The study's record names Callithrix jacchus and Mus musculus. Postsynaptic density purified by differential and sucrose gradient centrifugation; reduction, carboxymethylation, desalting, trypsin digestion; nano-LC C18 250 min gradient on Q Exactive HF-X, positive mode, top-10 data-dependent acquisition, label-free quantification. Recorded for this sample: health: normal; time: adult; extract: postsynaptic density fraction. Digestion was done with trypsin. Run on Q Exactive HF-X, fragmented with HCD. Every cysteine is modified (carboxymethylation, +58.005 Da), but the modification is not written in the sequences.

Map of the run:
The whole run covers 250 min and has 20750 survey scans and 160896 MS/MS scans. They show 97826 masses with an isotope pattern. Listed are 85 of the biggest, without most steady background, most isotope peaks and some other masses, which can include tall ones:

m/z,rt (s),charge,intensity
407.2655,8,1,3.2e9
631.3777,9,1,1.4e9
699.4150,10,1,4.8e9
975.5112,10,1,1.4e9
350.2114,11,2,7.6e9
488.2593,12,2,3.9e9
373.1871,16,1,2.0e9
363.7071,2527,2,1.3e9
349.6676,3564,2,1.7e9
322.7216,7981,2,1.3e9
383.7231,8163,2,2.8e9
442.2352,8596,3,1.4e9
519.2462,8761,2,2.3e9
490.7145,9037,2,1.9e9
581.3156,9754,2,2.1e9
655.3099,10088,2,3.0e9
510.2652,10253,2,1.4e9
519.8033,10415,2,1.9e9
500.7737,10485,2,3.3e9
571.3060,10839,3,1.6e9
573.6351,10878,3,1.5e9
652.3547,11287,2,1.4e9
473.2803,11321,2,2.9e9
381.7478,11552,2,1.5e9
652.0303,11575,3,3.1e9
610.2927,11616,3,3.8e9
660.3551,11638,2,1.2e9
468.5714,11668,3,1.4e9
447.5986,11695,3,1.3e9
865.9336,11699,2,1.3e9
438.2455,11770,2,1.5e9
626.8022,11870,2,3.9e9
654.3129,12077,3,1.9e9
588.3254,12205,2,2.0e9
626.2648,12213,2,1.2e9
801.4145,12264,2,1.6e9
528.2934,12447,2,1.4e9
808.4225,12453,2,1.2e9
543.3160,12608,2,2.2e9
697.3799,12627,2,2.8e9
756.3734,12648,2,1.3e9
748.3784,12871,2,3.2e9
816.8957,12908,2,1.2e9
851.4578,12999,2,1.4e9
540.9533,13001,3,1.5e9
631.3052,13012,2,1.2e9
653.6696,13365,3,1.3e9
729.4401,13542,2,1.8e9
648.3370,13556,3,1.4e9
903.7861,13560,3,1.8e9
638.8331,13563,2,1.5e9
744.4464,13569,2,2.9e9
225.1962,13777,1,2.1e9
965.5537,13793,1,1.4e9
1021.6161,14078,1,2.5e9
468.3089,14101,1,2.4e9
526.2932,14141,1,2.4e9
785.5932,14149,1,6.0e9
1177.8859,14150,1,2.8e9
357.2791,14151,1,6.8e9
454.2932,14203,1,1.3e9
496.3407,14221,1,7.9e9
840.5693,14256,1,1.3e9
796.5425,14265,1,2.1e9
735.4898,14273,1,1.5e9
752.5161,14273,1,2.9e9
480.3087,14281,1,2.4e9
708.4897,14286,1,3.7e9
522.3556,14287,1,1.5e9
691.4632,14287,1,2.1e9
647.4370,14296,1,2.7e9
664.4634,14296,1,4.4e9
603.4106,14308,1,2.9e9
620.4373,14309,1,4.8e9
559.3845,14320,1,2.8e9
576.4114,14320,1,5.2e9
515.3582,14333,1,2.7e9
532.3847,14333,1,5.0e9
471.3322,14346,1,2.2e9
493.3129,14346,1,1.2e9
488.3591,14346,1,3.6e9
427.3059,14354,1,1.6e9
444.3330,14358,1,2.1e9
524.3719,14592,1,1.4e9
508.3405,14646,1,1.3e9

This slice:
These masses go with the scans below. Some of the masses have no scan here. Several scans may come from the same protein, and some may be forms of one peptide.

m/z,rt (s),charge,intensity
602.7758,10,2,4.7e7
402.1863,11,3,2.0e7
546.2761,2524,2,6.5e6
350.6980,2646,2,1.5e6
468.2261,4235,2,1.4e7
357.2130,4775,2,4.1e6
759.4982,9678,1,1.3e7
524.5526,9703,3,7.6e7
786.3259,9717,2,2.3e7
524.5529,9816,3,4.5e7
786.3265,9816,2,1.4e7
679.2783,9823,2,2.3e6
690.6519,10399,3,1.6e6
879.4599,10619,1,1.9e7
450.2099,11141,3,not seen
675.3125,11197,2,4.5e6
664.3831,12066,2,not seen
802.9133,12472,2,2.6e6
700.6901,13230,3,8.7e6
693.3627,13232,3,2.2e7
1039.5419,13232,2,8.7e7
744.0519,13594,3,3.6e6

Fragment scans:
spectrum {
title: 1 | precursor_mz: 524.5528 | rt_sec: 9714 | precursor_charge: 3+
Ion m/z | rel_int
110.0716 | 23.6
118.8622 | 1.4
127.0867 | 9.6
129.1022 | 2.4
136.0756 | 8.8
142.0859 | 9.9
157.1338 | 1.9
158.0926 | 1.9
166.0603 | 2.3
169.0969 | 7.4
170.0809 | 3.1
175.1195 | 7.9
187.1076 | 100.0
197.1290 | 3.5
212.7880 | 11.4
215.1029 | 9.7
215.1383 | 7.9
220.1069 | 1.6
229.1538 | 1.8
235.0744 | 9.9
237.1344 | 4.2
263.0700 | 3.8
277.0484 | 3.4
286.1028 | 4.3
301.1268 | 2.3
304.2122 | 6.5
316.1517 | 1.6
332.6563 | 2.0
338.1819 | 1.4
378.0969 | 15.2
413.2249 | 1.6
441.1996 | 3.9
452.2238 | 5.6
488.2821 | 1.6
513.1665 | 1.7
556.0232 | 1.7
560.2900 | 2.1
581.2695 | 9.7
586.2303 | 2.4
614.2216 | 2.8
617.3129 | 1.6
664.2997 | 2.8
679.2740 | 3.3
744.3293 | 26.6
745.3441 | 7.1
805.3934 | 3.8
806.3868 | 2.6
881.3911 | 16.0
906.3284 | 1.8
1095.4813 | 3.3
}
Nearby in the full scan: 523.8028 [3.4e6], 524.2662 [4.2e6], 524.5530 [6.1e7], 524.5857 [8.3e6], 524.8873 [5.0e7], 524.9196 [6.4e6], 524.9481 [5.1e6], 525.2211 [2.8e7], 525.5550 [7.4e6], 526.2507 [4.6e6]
Ion assignments: 175.12 [y1+ +R], 338.18 [y2+ +Y], 452.22 [y3+ +N], 581.27 [y4+ +E], 744.33 [y5+ +Y], 881.39 [y6+ +H], 441.20 [y6++], 1095.48 [y8+ +DV], 679.27 [y10++ +TC], 215.10 [b2+ +DV], 316.15 [b3+ +T], 158.09 [y1-NH3+], 187.11 [a2+], 235.07 [internal TC-CO], 237.13 [internal VH], 263.07 [internal TC], 277.05 [internal CD], 378.10 [internal TCD], 110.07 [imm H], 136.08 [imm Y]
ID: DVTCDVHYENYR - 0.99

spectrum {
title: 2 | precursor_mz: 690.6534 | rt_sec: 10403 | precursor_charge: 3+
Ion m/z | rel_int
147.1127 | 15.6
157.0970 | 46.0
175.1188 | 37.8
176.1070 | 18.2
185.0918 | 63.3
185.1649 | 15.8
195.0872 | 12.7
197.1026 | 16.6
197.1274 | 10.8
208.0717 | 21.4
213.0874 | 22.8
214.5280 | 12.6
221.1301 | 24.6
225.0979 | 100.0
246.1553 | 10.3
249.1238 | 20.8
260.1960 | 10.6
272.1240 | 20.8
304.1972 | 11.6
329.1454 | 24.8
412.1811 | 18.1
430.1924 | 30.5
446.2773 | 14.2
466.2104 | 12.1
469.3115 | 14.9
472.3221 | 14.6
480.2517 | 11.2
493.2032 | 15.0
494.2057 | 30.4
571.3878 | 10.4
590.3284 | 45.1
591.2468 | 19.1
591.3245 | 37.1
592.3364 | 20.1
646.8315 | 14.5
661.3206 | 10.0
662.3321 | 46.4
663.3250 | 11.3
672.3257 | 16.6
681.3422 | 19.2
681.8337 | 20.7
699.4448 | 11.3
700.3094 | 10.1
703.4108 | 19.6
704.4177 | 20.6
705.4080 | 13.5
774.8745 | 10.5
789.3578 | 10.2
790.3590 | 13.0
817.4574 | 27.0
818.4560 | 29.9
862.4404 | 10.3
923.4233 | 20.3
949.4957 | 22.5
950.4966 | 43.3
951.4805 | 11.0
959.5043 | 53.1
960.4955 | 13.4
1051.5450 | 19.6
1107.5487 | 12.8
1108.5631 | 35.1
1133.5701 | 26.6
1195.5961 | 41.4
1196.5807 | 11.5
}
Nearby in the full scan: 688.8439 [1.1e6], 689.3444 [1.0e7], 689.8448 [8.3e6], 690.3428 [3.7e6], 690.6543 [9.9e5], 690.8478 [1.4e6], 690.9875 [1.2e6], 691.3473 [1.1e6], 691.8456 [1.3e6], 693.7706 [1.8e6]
Ion assignments: 175.12 [y1+ +R], 246.16 [y2+ +A], 472.32 [y4+ +LL], 571.39 [y5+ +V], 699.44 [y6+ +Q], 923.42 [y16++], 225.10 [b2+ +SH], 197.10 [a2+]
ID: SHPDLCSSCSTHQVLLAR - 0.90

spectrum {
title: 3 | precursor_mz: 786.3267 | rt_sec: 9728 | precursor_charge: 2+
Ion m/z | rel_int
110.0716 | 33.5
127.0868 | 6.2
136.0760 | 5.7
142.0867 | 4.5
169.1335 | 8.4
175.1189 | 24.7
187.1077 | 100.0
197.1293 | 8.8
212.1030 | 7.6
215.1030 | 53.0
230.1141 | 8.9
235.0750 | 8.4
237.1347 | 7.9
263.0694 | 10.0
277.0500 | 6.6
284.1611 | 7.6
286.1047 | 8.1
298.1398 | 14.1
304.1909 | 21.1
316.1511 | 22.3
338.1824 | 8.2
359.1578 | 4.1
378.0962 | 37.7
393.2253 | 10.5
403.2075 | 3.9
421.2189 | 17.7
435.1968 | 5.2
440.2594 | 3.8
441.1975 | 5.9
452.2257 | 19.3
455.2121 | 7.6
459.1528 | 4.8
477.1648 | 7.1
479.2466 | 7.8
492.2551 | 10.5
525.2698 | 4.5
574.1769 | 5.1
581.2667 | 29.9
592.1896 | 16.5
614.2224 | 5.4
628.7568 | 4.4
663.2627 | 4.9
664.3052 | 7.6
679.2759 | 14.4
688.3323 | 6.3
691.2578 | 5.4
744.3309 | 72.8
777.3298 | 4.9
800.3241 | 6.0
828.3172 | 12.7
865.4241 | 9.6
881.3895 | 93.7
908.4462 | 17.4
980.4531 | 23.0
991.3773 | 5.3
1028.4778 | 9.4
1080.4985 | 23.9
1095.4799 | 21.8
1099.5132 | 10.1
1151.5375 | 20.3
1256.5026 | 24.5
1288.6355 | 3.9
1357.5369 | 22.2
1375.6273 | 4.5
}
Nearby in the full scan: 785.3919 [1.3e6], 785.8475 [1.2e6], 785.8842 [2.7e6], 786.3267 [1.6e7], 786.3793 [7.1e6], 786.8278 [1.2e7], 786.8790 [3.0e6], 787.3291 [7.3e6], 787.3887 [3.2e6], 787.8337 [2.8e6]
Same neutral mass as scan 1, in a different charge state and at about the same time. Recurring here: that scan's y2+, y3+, y4+, y5+, y6+, y6++, y8+ and y10++.
Ion assignments: 175.12 [y1+ +R], 338.18 [y2+ +Y], 452.23 [y3+ +N], 581.27 [y4+ +E], 744.33 [y5+ +Y], 881.39 [y6+ +H], 441.20 [y6++], 980.45 [y7+ +V], 1095.48 [y8+ +D], 1256.50 [y9+ +C], 628.76 [y9++], 1357.54 [y10+ +T], 679.28 [y10++], 215.10 [b2+ +DV], 316.15 [b3+ +T], 477.16 [b4+ +C], 592.19 [b5+ +D], 691.26 [b6+ +V], 828.32 [b7+ +H], 991.38 [b8+ +Y], 435.20 [y3-NH3+], 298.14 [b3-H2O+], 459.15 [b4-H2O+], 574.18 [b5-H2O+], 187.11 [a2+], 663.26 [a6+], 800.32 [a7+], 777.33 [parent-H2O++], 235.08 [internal TC-CO], 237.13 [internal VH], 263.07 [internal TC], 277.05 [internal CD], 378.10 [internal TCD], 110.07 [imm H], 136.08 [imm Y]
ID: DVTCDVHYENYR - 0.99

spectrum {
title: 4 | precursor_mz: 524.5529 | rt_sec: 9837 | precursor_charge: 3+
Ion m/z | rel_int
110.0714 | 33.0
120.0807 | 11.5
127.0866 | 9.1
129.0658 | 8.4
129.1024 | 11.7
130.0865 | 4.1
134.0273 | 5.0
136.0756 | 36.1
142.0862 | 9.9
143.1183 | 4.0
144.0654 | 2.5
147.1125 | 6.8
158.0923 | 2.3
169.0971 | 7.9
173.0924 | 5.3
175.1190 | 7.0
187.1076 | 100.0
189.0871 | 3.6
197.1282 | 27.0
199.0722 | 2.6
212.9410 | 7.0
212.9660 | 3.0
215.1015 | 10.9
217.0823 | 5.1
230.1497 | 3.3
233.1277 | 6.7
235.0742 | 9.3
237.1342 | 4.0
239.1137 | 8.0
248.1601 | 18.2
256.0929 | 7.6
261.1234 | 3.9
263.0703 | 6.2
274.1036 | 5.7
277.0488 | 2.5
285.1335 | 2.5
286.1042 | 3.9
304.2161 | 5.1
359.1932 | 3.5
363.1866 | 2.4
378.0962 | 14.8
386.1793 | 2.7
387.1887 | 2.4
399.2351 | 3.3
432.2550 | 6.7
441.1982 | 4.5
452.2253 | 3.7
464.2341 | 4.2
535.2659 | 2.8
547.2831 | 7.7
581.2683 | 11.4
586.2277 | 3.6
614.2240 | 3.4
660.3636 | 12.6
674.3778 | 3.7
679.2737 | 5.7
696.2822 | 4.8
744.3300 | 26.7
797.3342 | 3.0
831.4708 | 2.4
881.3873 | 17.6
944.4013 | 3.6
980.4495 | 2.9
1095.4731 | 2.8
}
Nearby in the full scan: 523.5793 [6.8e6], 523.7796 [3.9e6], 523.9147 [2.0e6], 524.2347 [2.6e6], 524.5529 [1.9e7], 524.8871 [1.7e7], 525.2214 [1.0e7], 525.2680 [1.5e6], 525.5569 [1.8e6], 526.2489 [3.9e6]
The same precursor as scan 1, but 2 min later. The peaks in common include scan 1's y1+, y3+, y4+, y5+, y6+, y6++, y8+ and y10++.
Ion assignments: 175.12 [y1+ +R], 452.23 [y3+ +NY], 581.27 [y4+ +E], 744.33 [y5+ +Y], 881.39 [y6+ +H], 441.20 [y6++], 980.45 [y7+ +V], 1095.47 [y8+ +D], 679.27 [y10++ +TC], 215.10 [b2+ +DV], 158.09 [y1-NH3+], 187.11 [a2+], 235.07 [internal TC-CO], 237.13 [internal VH], 263.07 [internal TC], 277.05 [internal CD], 378.10 [internal TCD], 110.07 [imm H], 136.08 [imm Y]
ID: DVTCDVHYENYR - 0.99

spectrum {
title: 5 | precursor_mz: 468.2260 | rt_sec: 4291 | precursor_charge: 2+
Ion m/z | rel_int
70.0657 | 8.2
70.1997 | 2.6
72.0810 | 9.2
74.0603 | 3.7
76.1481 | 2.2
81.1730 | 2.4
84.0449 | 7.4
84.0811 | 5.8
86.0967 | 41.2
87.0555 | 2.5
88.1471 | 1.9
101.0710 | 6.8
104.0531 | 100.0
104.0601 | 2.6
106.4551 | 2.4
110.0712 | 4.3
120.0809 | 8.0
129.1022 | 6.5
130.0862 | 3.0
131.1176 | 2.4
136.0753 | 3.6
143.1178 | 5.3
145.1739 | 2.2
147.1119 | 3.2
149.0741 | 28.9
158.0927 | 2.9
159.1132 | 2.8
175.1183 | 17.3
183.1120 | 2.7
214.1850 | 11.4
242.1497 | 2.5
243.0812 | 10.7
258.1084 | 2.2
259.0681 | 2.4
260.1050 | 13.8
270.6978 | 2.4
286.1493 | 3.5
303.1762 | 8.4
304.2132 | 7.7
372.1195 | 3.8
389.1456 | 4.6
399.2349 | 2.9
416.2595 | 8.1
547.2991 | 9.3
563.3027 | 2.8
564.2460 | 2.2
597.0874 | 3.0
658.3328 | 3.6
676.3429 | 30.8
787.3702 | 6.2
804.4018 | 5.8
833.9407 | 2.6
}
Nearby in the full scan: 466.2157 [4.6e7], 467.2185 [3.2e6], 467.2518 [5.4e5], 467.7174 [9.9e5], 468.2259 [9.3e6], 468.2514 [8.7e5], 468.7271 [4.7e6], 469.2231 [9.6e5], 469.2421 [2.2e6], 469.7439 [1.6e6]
Ion assignments: 175.12 [y1+ +R], 303.18 [y2+ +Q], 416.26 [y3+ +L], 547.30 [y4+ +M], 676.34 [y5+ +E], 804.40 [y6+ +Q], 260.11 [b2+ +MQ], 389.15 [b3+ +E], 158.09 [y1-NH3+], 286.15 [y2-NH3+], 399.23 [y3-NH3+], 658.33 [y5-H2O+], 787.37 [y6-NH3+], 243.08 [b2-NH3+], 372.12 [b3-NH3+], 242.15 [internal LQ], 258.11 [internal QE], 84.04 [imm E-H2O], 86.10 [imm L/I], 101.07 [imm Q], 104.05 [imm M]
ID: MQEMLQR - 0.99

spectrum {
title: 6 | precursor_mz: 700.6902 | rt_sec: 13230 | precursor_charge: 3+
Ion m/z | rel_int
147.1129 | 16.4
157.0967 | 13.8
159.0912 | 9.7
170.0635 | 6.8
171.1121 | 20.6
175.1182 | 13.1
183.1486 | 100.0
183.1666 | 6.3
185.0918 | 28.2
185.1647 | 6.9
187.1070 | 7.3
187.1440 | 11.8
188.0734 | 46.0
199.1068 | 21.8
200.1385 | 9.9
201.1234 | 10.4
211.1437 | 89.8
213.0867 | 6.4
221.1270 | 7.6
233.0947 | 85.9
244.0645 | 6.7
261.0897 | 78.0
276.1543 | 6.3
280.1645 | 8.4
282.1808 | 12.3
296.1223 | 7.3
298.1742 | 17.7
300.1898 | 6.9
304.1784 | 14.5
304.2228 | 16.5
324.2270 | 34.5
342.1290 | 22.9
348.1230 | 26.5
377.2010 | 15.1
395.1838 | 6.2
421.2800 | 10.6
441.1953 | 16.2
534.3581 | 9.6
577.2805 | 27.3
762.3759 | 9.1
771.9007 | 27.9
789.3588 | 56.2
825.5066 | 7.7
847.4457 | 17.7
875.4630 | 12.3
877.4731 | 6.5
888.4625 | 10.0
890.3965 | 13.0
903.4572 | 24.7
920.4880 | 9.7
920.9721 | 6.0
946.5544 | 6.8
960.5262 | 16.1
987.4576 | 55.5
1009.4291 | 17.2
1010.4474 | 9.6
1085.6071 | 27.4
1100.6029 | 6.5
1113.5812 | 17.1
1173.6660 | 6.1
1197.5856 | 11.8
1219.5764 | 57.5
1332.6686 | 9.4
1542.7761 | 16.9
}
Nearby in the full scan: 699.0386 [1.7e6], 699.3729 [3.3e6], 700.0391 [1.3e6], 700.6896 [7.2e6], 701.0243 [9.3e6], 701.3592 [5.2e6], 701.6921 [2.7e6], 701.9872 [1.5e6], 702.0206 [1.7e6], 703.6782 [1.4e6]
Ion assignments: no assignments
ID: no peptide assigned

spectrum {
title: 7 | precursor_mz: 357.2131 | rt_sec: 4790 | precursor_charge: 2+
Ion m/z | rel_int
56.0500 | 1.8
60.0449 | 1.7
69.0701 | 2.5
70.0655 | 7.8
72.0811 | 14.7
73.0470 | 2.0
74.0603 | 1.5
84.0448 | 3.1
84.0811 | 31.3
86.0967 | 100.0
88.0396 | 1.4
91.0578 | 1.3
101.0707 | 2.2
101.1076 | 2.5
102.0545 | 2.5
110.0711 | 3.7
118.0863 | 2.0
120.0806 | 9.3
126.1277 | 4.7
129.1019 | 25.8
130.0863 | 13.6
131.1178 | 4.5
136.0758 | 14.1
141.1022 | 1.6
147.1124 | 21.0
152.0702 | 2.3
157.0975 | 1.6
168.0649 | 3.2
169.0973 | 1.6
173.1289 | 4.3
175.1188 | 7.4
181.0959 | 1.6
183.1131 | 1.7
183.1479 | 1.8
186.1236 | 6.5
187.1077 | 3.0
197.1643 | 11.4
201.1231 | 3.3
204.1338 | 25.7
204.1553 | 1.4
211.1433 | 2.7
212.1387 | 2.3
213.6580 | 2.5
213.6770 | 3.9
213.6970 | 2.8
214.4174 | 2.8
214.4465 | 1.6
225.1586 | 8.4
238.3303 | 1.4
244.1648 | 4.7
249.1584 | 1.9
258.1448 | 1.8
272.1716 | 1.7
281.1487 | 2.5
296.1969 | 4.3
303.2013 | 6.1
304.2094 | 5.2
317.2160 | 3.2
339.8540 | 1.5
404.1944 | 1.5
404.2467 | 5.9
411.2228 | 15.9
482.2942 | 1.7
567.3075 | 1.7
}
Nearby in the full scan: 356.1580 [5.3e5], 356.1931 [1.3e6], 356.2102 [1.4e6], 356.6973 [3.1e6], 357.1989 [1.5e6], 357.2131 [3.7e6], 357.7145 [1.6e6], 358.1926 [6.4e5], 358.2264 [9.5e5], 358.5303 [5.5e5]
Ion assignments: 147.11 [y1+ +K], 204.13 [y2+ +G], 303.20 [y3+ +V], 258.14 [y5++ +PD], 296.20 [b3+ +VVP], 411.22 [b4+ +D], 567.31 [b6+ +VG], 129.10 [y1-H2O+], 130.09 [y1-NH3+], 186.12 [y2-H2O+], 187.11 [y2-NH3+], 70.07 [imm P], 72.08 [imm V], 84.08 [imm K-NH3], 88.04 [imm D], 101.11 [imm K]
ID: VVPDVGK - 0.90

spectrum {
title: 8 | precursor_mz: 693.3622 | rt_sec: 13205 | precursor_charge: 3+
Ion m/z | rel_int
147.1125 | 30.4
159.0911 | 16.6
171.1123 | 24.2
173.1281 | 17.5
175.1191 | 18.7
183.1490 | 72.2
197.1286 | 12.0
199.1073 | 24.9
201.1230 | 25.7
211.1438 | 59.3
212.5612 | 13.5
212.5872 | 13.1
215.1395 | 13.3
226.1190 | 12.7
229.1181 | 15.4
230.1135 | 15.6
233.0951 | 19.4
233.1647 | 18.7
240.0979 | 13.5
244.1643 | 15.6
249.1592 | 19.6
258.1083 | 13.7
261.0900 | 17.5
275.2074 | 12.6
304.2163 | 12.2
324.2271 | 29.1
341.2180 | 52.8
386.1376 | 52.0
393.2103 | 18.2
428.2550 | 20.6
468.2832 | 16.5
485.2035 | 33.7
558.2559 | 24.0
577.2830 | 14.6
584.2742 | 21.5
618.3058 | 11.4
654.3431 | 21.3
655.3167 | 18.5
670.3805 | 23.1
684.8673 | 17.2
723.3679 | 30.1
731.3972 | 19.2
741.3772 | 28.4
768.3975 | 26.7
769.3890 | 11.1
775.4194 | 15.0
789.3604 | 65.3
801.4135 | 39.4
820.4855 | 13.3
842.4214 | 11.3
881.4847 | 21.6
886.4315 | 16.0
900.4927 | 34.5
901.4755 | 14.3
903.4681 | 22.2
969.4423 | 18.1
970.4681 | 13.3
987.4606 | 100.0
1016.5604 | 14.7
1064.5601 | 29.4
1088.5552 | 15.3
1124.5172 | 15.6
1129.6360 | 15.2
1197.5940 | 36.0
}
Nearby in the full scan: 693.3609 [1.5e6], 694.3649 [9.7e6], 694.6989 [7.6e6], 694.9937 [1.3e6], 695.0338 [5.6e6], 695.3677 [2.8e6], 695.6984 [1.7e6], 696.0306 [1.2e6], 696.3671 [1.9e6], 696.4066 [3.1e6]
Ion assignments: 147.11 [y1+ +K], 577.28 [y5+], 789.36 [y7+ +PD], 987.46 [y9+ +PT], 1197.59 [y11+ +PL], 261.09 [b2+ +ME], 558.26 [b5+ +SPI], 655.32 [b6+ +P], 768.40 [b7+ +I], 881.48 [b8+ +L], 969.44 [y9-H2O+], 900.49 [y17-H2O++], 233.10 [a2+], 324.23 [internal IPI]
ID: MESPIPILPLPTPDAETEK - 0.99

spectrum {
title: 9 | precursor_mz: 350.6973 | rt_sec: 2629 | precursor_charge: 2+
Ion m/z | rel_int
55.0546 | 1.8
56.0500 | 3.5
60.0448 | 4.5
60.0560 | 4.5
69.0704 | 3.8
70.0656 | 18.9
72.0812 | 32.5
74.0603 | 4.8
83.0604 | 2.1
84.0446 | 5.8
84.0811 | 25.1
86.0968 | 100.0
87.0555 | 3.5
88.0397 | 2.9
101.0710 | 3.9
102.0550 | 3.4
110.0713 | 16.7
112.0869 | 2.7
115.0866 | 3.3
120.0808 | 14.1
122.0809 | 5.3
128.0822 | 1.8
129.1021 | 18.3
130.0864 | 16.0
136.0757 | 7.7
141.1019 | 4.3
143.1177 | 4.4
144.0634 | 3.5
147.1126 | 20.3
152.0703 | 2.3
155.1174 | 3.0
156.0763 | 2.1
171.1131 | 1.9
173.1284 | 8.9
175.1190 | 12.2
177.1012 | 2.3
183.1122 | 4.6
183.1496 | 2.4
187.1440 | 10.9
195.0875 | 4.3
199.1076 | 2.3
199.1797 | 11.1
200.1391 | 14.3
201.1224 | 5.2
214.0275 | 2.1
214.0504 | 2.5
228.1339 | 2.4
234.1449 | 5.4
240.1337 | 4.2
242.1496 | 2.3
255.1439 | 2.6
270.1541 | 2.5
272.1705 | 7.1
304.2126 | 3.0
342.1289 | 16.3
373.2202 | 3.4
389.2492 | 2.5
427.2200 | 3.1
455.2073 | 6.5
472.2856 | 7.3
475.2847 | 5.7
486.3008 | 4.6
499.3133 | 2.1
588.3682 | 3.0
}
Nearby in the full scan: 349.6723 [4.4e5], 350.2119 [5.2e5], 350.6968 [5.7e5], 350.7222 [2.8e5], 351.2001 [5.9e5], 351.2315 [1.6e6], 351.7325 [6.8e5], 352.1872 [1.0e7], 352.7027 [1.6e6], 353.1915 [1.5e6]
Ion assignments: no assignments
ID: unassigned

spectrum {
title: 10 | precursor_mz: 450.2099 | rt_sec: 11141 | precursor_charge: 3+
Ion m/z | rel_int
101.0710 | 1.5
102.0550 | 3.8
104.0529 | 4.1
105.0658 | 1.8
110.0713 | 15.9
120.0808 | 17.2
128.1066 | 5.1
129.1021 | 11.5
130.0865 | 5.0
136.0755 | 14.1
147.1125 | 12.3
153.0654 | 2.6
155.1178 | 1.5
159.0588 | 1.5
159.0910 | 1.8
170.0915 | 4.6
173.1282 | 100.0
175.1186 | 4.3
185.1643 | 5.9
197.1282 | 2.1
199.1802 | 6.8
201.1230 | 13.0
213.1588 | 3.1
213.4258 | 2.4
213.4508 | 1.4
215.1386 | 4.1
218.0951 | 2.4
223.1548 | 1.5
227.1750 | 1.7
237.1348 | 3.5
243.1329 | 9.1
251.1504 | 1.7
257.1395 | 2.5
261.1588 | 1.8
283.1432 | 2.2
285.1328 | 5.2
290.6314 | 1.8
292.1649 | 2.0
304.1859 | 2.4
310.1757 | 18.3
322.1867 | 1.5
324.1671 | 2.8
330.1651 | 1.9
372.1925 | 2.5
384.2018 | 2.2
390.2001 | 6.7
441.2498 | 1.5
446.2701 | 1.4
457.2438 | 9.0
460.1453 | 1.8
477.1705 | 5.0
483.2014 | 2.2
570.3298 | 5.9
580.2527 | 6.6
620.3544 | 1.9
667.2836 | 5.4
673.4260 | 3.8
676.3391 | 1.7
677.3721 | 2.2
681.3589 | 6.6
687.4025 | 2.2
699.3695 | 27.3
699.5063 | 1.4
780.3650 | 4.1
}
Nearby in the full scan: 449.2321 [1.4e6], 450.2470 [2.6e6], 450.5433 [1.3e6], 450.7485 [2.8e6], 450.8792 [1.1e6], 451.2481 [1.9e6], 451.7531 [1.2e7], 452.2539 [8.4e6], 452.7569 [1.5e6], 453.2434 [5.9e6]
Ion assignments: 175.12 [y1+ +R], 322.19 [y2+ +F], 483.20 [y3+ +C], 580.25 [y4+ +P], 290.63 [y4++], 667.28 [y5+ +S], 780.37 [y6+ +L], 285.13 [b5++], 218.10 [a2+], 104.05 [imm M], 110.07 [imm H], 120.08 [imm F]
ID: NMSVHLSPCFR - 0.99

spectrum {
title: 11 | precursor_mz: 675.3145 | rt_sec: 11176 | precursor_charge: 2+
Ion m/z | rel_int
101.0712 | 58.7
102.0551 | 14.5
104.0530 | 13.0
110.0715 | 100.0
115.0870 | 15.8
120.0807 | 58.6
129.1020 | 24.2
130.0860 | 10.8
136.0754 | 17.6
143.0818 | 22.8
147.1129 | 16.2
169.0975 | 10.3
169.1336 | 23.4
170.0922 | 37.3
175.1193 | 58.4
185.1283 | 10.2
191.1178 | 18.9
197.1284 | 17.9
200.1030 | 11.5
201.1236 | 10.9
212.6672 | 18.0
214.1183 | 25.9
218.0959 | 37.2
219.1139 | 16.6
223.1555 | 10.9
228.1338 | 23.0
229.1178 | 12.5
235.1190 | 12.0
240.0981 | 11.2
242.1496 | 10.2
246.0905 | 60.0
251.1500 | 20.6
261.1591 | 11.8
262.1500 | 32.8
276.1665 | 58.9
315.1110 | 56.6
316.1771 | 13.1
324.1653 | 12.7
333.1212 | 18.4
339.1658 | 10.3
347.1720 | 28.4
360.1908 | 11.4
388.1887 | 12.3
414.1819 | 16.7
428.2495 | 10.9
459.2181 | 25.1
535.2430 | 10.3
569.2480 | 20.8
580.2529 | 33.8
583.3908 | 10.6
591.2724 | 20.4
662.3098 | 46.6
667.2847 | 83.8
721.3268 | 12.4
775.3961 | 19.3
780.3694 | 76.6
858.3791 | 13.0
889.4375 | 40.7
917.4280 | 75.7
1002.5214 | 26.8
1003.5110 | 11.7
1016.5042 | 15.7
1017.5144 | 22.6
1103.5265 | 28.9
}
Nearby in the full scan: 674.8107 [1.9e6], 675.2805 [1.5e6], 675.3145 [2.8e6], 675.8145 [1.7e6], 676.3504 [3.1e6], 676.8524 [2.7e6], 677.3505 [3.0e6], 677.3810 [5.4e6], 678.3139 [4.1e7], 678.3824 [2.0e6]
Ion assignments: 175.12 [y1+ +R], 580.25 [y4+ +PCF], 667.28 [y5+ +S], 780.37 [y6+ +L], 917.43 [y7+ +H], 459.22 [y7++], 1016.50 [y8+ +V], 1103.53 [y9+ +S], 246.09 [b2+ +NM], 333.12 [b3+ +S], 569.25 [b5+ +VH], 315.11 [b3-H2O+], 414.18 [b4-H2O+], 218.10 [a2+], 201.12 [internal LS], 223.16 [internal HL-CO], 251.15 [internal HL], 324.17 [internal SVH], 104.05 [imm M], 110.07 [imm H], 120.08 [imm F], 1017.51 [y8+ isotope]
ID: NMSVHLSPCFR at M+1 - 0.99

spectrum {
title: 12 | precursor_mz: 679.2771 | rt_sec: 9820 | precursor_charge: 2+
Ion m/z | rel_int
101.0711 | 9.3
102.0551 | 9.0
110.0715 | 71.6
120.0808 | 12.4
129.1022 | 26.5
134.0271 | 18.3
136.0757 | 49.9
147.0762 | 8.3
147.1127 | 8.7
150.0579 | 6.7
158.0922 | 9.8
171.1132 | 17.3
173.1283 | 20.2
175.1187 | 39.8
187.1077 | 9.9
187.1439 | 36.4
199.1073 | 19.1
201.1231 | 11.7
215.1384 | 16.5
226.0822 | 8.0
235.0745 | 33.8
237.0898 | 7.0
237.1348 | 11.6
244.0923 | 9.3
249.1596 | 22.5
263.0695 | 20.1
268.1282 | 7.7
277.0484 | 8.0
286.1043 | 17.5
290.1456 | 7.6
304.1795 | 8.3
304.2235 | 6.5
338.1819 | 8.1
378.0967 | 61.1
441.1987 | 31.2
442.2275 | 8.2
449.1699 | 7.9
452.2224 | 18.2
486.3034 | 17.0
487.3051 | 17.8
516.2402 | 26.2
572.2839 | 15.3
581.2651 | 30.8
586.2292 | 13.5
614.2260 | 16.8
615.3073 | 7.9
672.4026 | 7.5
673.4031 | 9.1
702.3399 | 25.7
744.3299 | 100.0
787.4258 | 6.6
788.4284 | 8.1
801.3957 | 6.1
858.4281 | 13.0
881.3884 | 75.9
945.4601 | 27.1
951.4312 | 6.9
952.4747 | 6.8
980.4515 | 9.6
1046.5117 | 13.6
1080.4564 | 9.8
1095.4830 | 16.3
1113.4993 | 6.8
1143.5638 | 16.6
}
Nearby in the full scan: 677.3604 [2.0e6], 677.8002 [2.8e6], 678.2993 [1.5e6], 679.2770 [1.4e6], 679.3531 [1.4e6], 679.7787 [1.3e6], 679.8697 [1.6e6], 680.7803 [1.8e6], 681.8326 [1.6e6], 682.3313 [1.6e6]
Compared with scan 1, the neutral mass is about 214.10 Da lighter. Recurring here: scan 1's y1+, y2+, y3+, y4+, y5+, y6+, y6++ and y8+.
Ion assignments: 175.12 [y1+ +R], 338.18 [y2+ +Y], 452.22 [y3+ +N], 581.27 [y4+ +E], 744.33 [y5+ +Y], 881.39 [y6+ +H], 441.20 [y6++], 980.45 [y7+ +V], 1095.48 [y8+ +D], 263.07 [b2+ +TC], 378.10 [b3+ +D], 614.23 [b5+ +VH], 158.09 [y1-NH3+], 235.07 [a2+], 586.23 [a5+], 226.08 [internal EN-H2O], 237.13 [internal VH], 244.09 [internal EN], 277.05 [internal CD], 102.06 [imm E], 110.07 [imm H], 136.08 [imm Y]
ID: TCDVHYENYR - 0.99

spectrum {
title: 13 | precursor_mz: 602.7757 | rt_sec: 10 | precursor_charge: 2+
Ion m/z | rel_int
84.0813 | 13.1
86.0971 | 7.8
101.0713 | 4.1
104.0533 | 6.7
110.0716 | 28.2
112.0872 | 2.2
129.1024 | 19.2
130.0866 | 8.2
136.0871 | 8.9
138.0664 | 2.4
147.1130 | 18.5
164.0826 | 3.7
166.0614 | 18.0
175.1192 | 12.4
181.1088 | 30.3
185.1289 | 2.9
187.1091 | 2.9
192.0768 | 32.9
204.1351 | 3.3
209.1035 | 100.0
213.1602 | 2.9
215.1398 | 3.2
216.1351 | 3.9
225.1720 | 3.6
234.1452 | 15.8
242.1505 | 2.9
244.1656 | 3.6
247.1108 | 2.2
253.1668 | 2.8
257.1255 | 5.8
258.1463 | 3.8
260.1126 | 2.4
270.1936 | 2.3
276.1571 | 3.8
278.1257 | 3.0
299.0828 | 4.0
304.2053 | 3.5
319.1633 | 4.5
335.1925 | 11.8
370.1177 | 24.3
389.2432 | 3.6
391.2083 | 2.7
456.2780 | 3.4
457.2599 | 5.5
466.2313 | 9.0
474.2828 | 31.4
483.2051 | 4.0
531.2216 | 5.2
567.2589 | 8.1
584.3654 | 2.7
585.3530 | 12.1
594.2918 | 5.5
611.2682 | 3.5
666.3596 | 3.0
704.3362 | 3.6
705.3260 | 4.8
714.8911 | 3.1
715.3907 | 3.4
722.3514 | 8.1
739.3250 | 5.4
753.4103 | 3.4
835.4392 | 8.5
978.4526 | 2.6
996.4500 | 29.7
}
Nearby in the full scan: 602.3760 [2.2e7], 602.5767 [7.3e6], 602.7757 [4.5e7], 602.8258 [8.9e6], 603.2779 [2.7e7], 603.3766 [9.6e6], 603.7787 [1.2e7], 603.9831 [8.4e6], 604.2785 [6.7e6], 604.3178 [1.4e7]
Ion assignments: 147.11 [y1+ +K], 234.15 [y2+ +S], 335.19 [y3+ +T], 466.23 [y4+ +M], 594.29 [y5+ +Q], 722.35 [y6+ +Q], 835.44 [y7+ +I], 996.45 [y8+ +C], 567.26 [y9++ +H], 209.10 [b2+ +AH], 370.12 [b3+ +C], 483.21 [b4+ +I], 739.33 [b6+ +QQ], 129.10 [y1-H2O+], 130.09 [y1-NH3+], 216.14 [y2-H2O+], 704.34 [y6-H2O+], 705.33 [y6-NH3+], 181.11 [a2+], 242.15 [internal IQ], 257.13 [internal QQ], 299.08 [internal HC], 531.22 [internal CIQQ], 84.08 [imm K-NH3], 86.10 [imm L/I], 101.07 [imm Q], 104.05 [imm M], 110.07 [imm H]
ID: AHCIQQMTSK - 0.99

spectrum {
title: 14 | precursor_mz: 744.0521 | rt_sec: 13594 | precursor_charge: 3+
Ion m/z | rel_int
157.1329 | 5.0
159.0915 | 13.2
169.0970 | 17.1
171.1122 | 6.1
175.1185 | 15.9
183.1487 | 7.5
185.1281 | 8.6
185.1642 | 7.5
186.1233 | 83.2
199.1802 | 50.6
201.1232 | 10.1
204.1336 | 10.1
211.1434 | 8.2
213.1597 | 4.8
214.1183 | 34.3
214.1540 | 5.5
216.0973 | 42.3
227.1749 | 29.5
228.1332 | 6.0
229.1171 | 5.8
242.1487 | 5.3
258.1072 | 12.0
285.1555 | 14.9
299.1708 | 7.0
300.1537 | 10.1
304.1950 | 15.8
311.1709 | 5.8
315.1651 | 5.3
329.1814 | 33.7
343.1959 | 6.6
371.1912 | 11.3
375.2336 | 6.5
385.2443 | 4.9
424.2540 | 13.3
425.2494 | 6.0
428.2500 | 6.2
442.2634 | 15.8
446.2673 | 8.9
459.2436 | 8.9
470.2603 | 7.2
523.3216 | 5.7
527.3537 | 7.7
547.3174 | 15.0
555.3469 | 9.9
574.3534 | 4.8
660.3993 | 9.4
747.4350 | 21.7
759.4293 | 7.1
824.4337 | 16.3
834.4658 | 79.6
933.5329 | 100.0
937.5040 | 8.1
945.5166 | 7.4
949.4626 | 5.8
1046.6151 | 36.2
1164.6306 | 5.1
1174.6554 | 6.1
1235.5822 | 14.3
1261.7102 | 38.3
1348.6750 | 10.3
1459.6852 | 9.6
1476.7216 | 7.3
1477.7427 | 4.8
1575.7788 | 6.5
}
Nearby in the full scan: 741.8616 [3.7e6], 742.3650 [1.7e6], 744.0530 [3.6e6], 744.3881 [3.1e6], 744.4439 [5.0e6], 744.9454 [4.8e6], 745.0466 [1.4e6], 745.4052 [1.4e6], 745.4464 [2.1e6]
Ion assignments: 204.13 [y2+ +GK], 446.27 [y4+ +LE], 574.35 [y5+ +K], 759.43 [y7+ +AN], 1235.58 [y11+], 1348.68 [y12+ +L], 1476.72 [y13+ +Q], 1575.78 [y14+ +V], 214.12 [b2+ +NV], 285.16 [b3+ +A], 315.17 [y3-H2O+], 428.25 [y4-H2O+], 1459.69 [y13-NH3+], 186.12 [a2+], 242.15 [internal VAA], 258.11 [internal AAD], 299.17 [internal AVQ], 300.15 [internal ADI], 371.19 [internal AADI]
ID: NVAADIAVQLCESVANKLEGK - 0.99
Likely interfering peptide: LISQIVSSITASLR/2 at m/z 744.44, with 175.12 [y1+], 227.17 [b2+], 375.23 [y3+], 442.26 [b4+], 547.32 [y5+], 555.35 [b5+], 660.40 [y6+], 747.44 [y7+], 834.47 [y8+], 933.53 [y9+], 1046.62 [y10+], 1261.71 [y12+]

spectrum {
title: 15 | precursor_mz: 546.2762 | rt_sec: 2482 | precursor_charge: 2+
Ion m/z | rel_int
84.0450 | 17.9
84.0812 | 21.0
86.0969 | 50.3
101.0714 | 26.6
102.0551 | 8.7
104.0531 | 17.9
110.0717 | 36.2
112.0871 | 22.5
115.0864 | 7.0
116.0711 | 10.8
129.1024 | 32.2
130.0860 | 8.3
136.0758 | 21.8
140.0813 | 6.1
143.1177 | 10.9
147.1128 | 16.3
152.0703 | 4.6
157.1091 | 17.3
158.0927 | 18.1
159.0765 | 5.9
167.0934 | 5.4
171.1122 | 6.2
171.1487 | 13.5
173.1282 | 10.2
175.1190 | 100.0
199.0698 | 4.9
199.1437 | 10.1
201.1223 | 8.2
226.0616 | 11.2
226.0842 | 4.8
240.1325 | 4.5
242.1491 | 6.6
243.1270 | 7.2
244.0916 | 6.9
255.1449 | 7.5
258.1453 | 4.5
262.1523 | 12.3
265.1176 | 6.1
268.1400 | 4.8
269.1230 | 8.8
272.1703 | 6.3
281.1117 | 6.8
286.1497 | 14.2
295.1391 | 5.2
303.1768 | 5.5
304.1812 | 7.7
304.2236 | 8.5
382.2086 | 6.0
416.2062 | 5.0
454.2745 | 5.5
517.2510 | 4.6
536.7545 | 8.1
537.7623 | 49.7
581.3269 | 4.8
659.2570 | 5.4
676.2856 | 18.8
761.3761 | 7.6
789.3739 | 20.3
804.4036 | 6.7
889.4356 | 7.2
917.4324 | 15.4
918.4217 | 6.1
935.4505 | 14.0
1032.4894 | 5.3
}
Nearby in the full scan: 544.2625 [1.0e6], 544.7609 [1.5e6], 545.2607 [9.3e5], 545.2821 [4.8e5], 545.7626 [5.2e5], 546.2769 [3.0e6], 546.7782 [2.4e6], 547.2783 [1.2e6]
Relative to scan 5, the neutral mass is about 156.10 Da heavier. Shared peaks include that scan's y1+, y2+ and y6+. Moved by the same mass: that scan's b2+ to 416.21 (b3+ here).
Ion assignments: 175.12 [y1+ +R], 303.18 [y2+ +Q], 804.40 [y6+], 935.45 [y7+ +M], 416.21 [b3+ +RMQ], 676.29 [b5+ +EM], 789.37 [b6+ +L], 917.43 [b7+ +Q], 157.11 [y1-H2O+], 158.09 [y1-NH3+], 286.15 [y2-NH3+], 918.42 [y7-NH3+], 659.26 [b5-NH3+], 761.38 [a6+], 889.44 [a7+], 537.76 [parent-NH3++], 242.15 [internal LQ], 84.05 [imm E-H2O], 86.10 [imm L/I], 101.07 [imm Q], 102.06 [imm E], 104.05 [imm M], 112.09 [imm R-NH3]
ID: RMQEMLQR - 0.99

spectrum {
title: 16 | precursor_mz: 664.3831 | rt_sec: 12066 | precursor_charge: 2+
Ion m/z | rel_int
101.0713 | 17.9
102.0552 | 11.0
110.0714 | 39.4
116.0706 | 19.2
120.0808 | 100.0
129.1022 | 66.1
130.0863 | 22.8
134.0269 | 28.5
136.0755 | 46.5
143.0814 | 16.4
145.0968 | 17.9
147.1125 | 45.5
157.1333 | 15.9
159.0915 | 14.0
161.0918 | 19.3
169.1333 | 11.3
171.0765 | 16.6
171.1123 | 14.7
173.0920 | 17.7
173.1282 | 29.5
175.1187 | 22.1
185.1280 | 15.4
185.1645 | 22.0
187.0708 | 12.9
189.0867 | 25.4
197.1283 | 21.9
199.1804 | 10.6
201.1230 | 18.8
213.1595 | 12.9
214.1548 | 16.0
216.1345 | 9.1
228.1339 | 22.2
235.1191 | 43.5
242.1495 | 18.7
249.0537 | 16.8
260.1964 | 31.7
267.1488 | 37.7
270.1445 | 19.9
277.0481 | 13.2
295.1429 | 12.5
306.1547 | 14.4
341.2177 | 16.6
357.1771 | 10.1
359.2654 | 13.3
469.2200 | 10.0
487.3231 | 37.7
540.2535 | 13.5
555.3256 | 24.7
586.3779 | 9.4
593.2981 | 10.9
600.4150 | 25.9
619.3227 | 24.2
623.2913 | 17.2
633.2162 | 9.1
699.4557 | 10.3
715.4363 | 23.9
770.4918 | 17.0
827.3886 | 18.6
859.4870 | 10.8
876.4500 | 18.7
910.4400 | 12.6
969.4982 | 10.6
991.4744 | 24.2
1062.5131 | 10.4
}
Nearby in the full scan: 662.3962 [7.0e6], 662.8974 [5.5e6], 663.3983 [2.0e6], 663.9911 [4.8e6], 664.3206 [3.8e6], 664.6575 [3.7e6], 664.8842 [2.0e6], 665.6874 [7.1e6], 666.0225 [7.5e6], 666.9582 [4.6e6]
Ion assignments: 147.11 [y1+ +K], 859.49 [y8+], 242.15 [b2+ +QL], 341.22 [b3+ +V], 129.10 [y1-H2O+], 130.09 [y1-NH3+], 101.07 [a1+], 214.15 [a2+], 102.06 [imm E]
ID: QLVQALQASLEK - 0.55

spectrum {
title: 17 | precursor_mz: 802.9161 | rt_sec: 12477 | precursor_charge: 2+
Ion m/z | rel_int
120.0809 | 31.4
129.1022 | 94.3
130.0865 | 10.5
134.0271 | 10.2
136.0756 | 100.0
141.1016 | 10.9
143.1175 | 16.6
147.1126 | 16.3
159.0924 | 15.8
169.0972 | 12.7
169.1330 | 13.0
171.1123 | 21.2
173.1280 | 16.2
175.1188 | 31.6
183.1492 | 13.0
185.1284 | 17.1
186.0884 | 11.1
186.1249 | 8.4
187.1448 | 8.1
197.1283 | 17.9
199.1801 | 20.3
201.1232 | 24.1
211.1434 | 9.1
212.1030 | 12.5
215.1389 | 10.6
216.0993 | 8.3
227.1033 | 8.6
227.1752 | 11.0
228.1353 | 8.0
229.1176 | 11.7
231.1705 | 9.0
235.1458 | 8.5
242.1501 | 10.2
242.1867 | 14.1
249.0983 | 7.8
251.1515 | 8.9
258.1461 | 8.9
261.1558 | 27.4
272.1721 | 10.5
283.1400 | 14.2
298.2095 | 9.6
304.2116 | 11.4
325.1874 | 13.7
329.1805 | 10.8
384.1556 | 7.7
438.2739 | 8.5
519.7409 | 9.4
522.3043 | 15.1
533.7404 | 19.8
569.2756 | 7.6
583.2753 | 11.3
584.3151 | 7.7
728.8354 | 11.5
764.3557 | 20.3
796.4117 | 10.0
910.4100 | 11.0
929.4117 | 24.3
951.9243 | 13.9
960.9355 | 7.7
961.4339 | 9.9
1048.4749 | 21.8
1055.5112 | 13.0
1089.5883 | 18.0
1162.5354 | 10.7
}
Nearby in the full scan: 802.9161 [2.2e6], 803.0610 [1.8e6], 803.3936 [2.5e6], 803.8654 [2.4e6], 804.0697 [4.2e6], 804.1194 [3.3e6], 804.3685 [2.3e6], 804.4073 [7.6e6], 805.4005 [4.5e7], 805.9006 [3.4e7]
Ion assignments: 147.11 [y1+ +K], 171.11 [b2+ +AV], 242.15 [b3+ +A], 329.18 [b4+ +S], 129.10 [y1-H2O+], 130.09 [y1-NH3+], 242.19 [y2-H2O+], 143.12 [a2+]
ID: AVASCSEEAVQVLLK - 0.90

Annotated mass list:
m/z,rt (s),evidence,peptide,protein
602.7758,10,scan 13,AHCIQQMTSK,SEPTIN5
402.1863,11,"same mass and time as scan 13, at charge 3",AHCIQQMTSK,SEPTIN5
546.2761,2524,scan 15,RMQEMLQR,SEPTIN5
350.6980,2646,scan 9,unlabelled,-
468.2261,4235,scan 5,MQEMLQR,SEPTIN5
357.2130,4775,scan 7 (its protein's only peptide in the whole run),VVPDVGK,STAR (rests on one peptide)
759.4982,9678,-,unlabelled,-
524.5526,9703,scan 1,DVTCDVHYENYR,SEPTIN5
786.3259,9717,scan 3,DVTCDVHYENYR,SEPTIN5
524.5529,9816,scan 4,DVTCDVHYENYR,SEPTIN5
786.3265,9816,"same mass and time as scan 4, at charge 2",DVTCDVHYENYR,SEPTIN5
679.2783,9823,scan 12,TCDVHYENYR,SEPTIN5
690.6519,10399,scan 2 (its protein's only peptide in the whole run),SHPDLCSSCSTHQVLLAR,CCHC-type domain-containing protein (A0A8I3W4A5) (rests on one peptide)
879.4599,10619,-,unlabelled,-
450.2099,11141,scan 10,NMSVHLSPCFR,Rps11
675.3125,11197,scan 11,NMSVHLSPCFR at M+1,Rps11
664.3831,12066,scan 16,QLVQALQASLEK (uncertain),"GOLGA3, if the peptide is right"
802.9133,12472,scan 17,AVASCSEEAVQVLLK,ANKRD28
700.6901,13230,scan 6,unlabelled,-
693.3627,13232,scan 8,MESPIPILPLPTPDAETEK,SEPTIN5
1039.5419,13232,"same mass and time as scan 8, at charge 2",MESPIPILPLPTPDAETEK,SEPTIN5
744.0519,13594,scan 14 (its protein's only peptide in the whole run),NVAADIAVQLCESVANKLEGK,Srpra (rests on one peptide)

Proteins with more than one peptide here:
- Scans 1, 3, 4, 5, 8, 12, 13 and 15: 6 peptides of Septin (SEPTIN5, A0A5F4WF43). These scans cover residues 306-327, 334-352 and 363-370 of its 378 residues.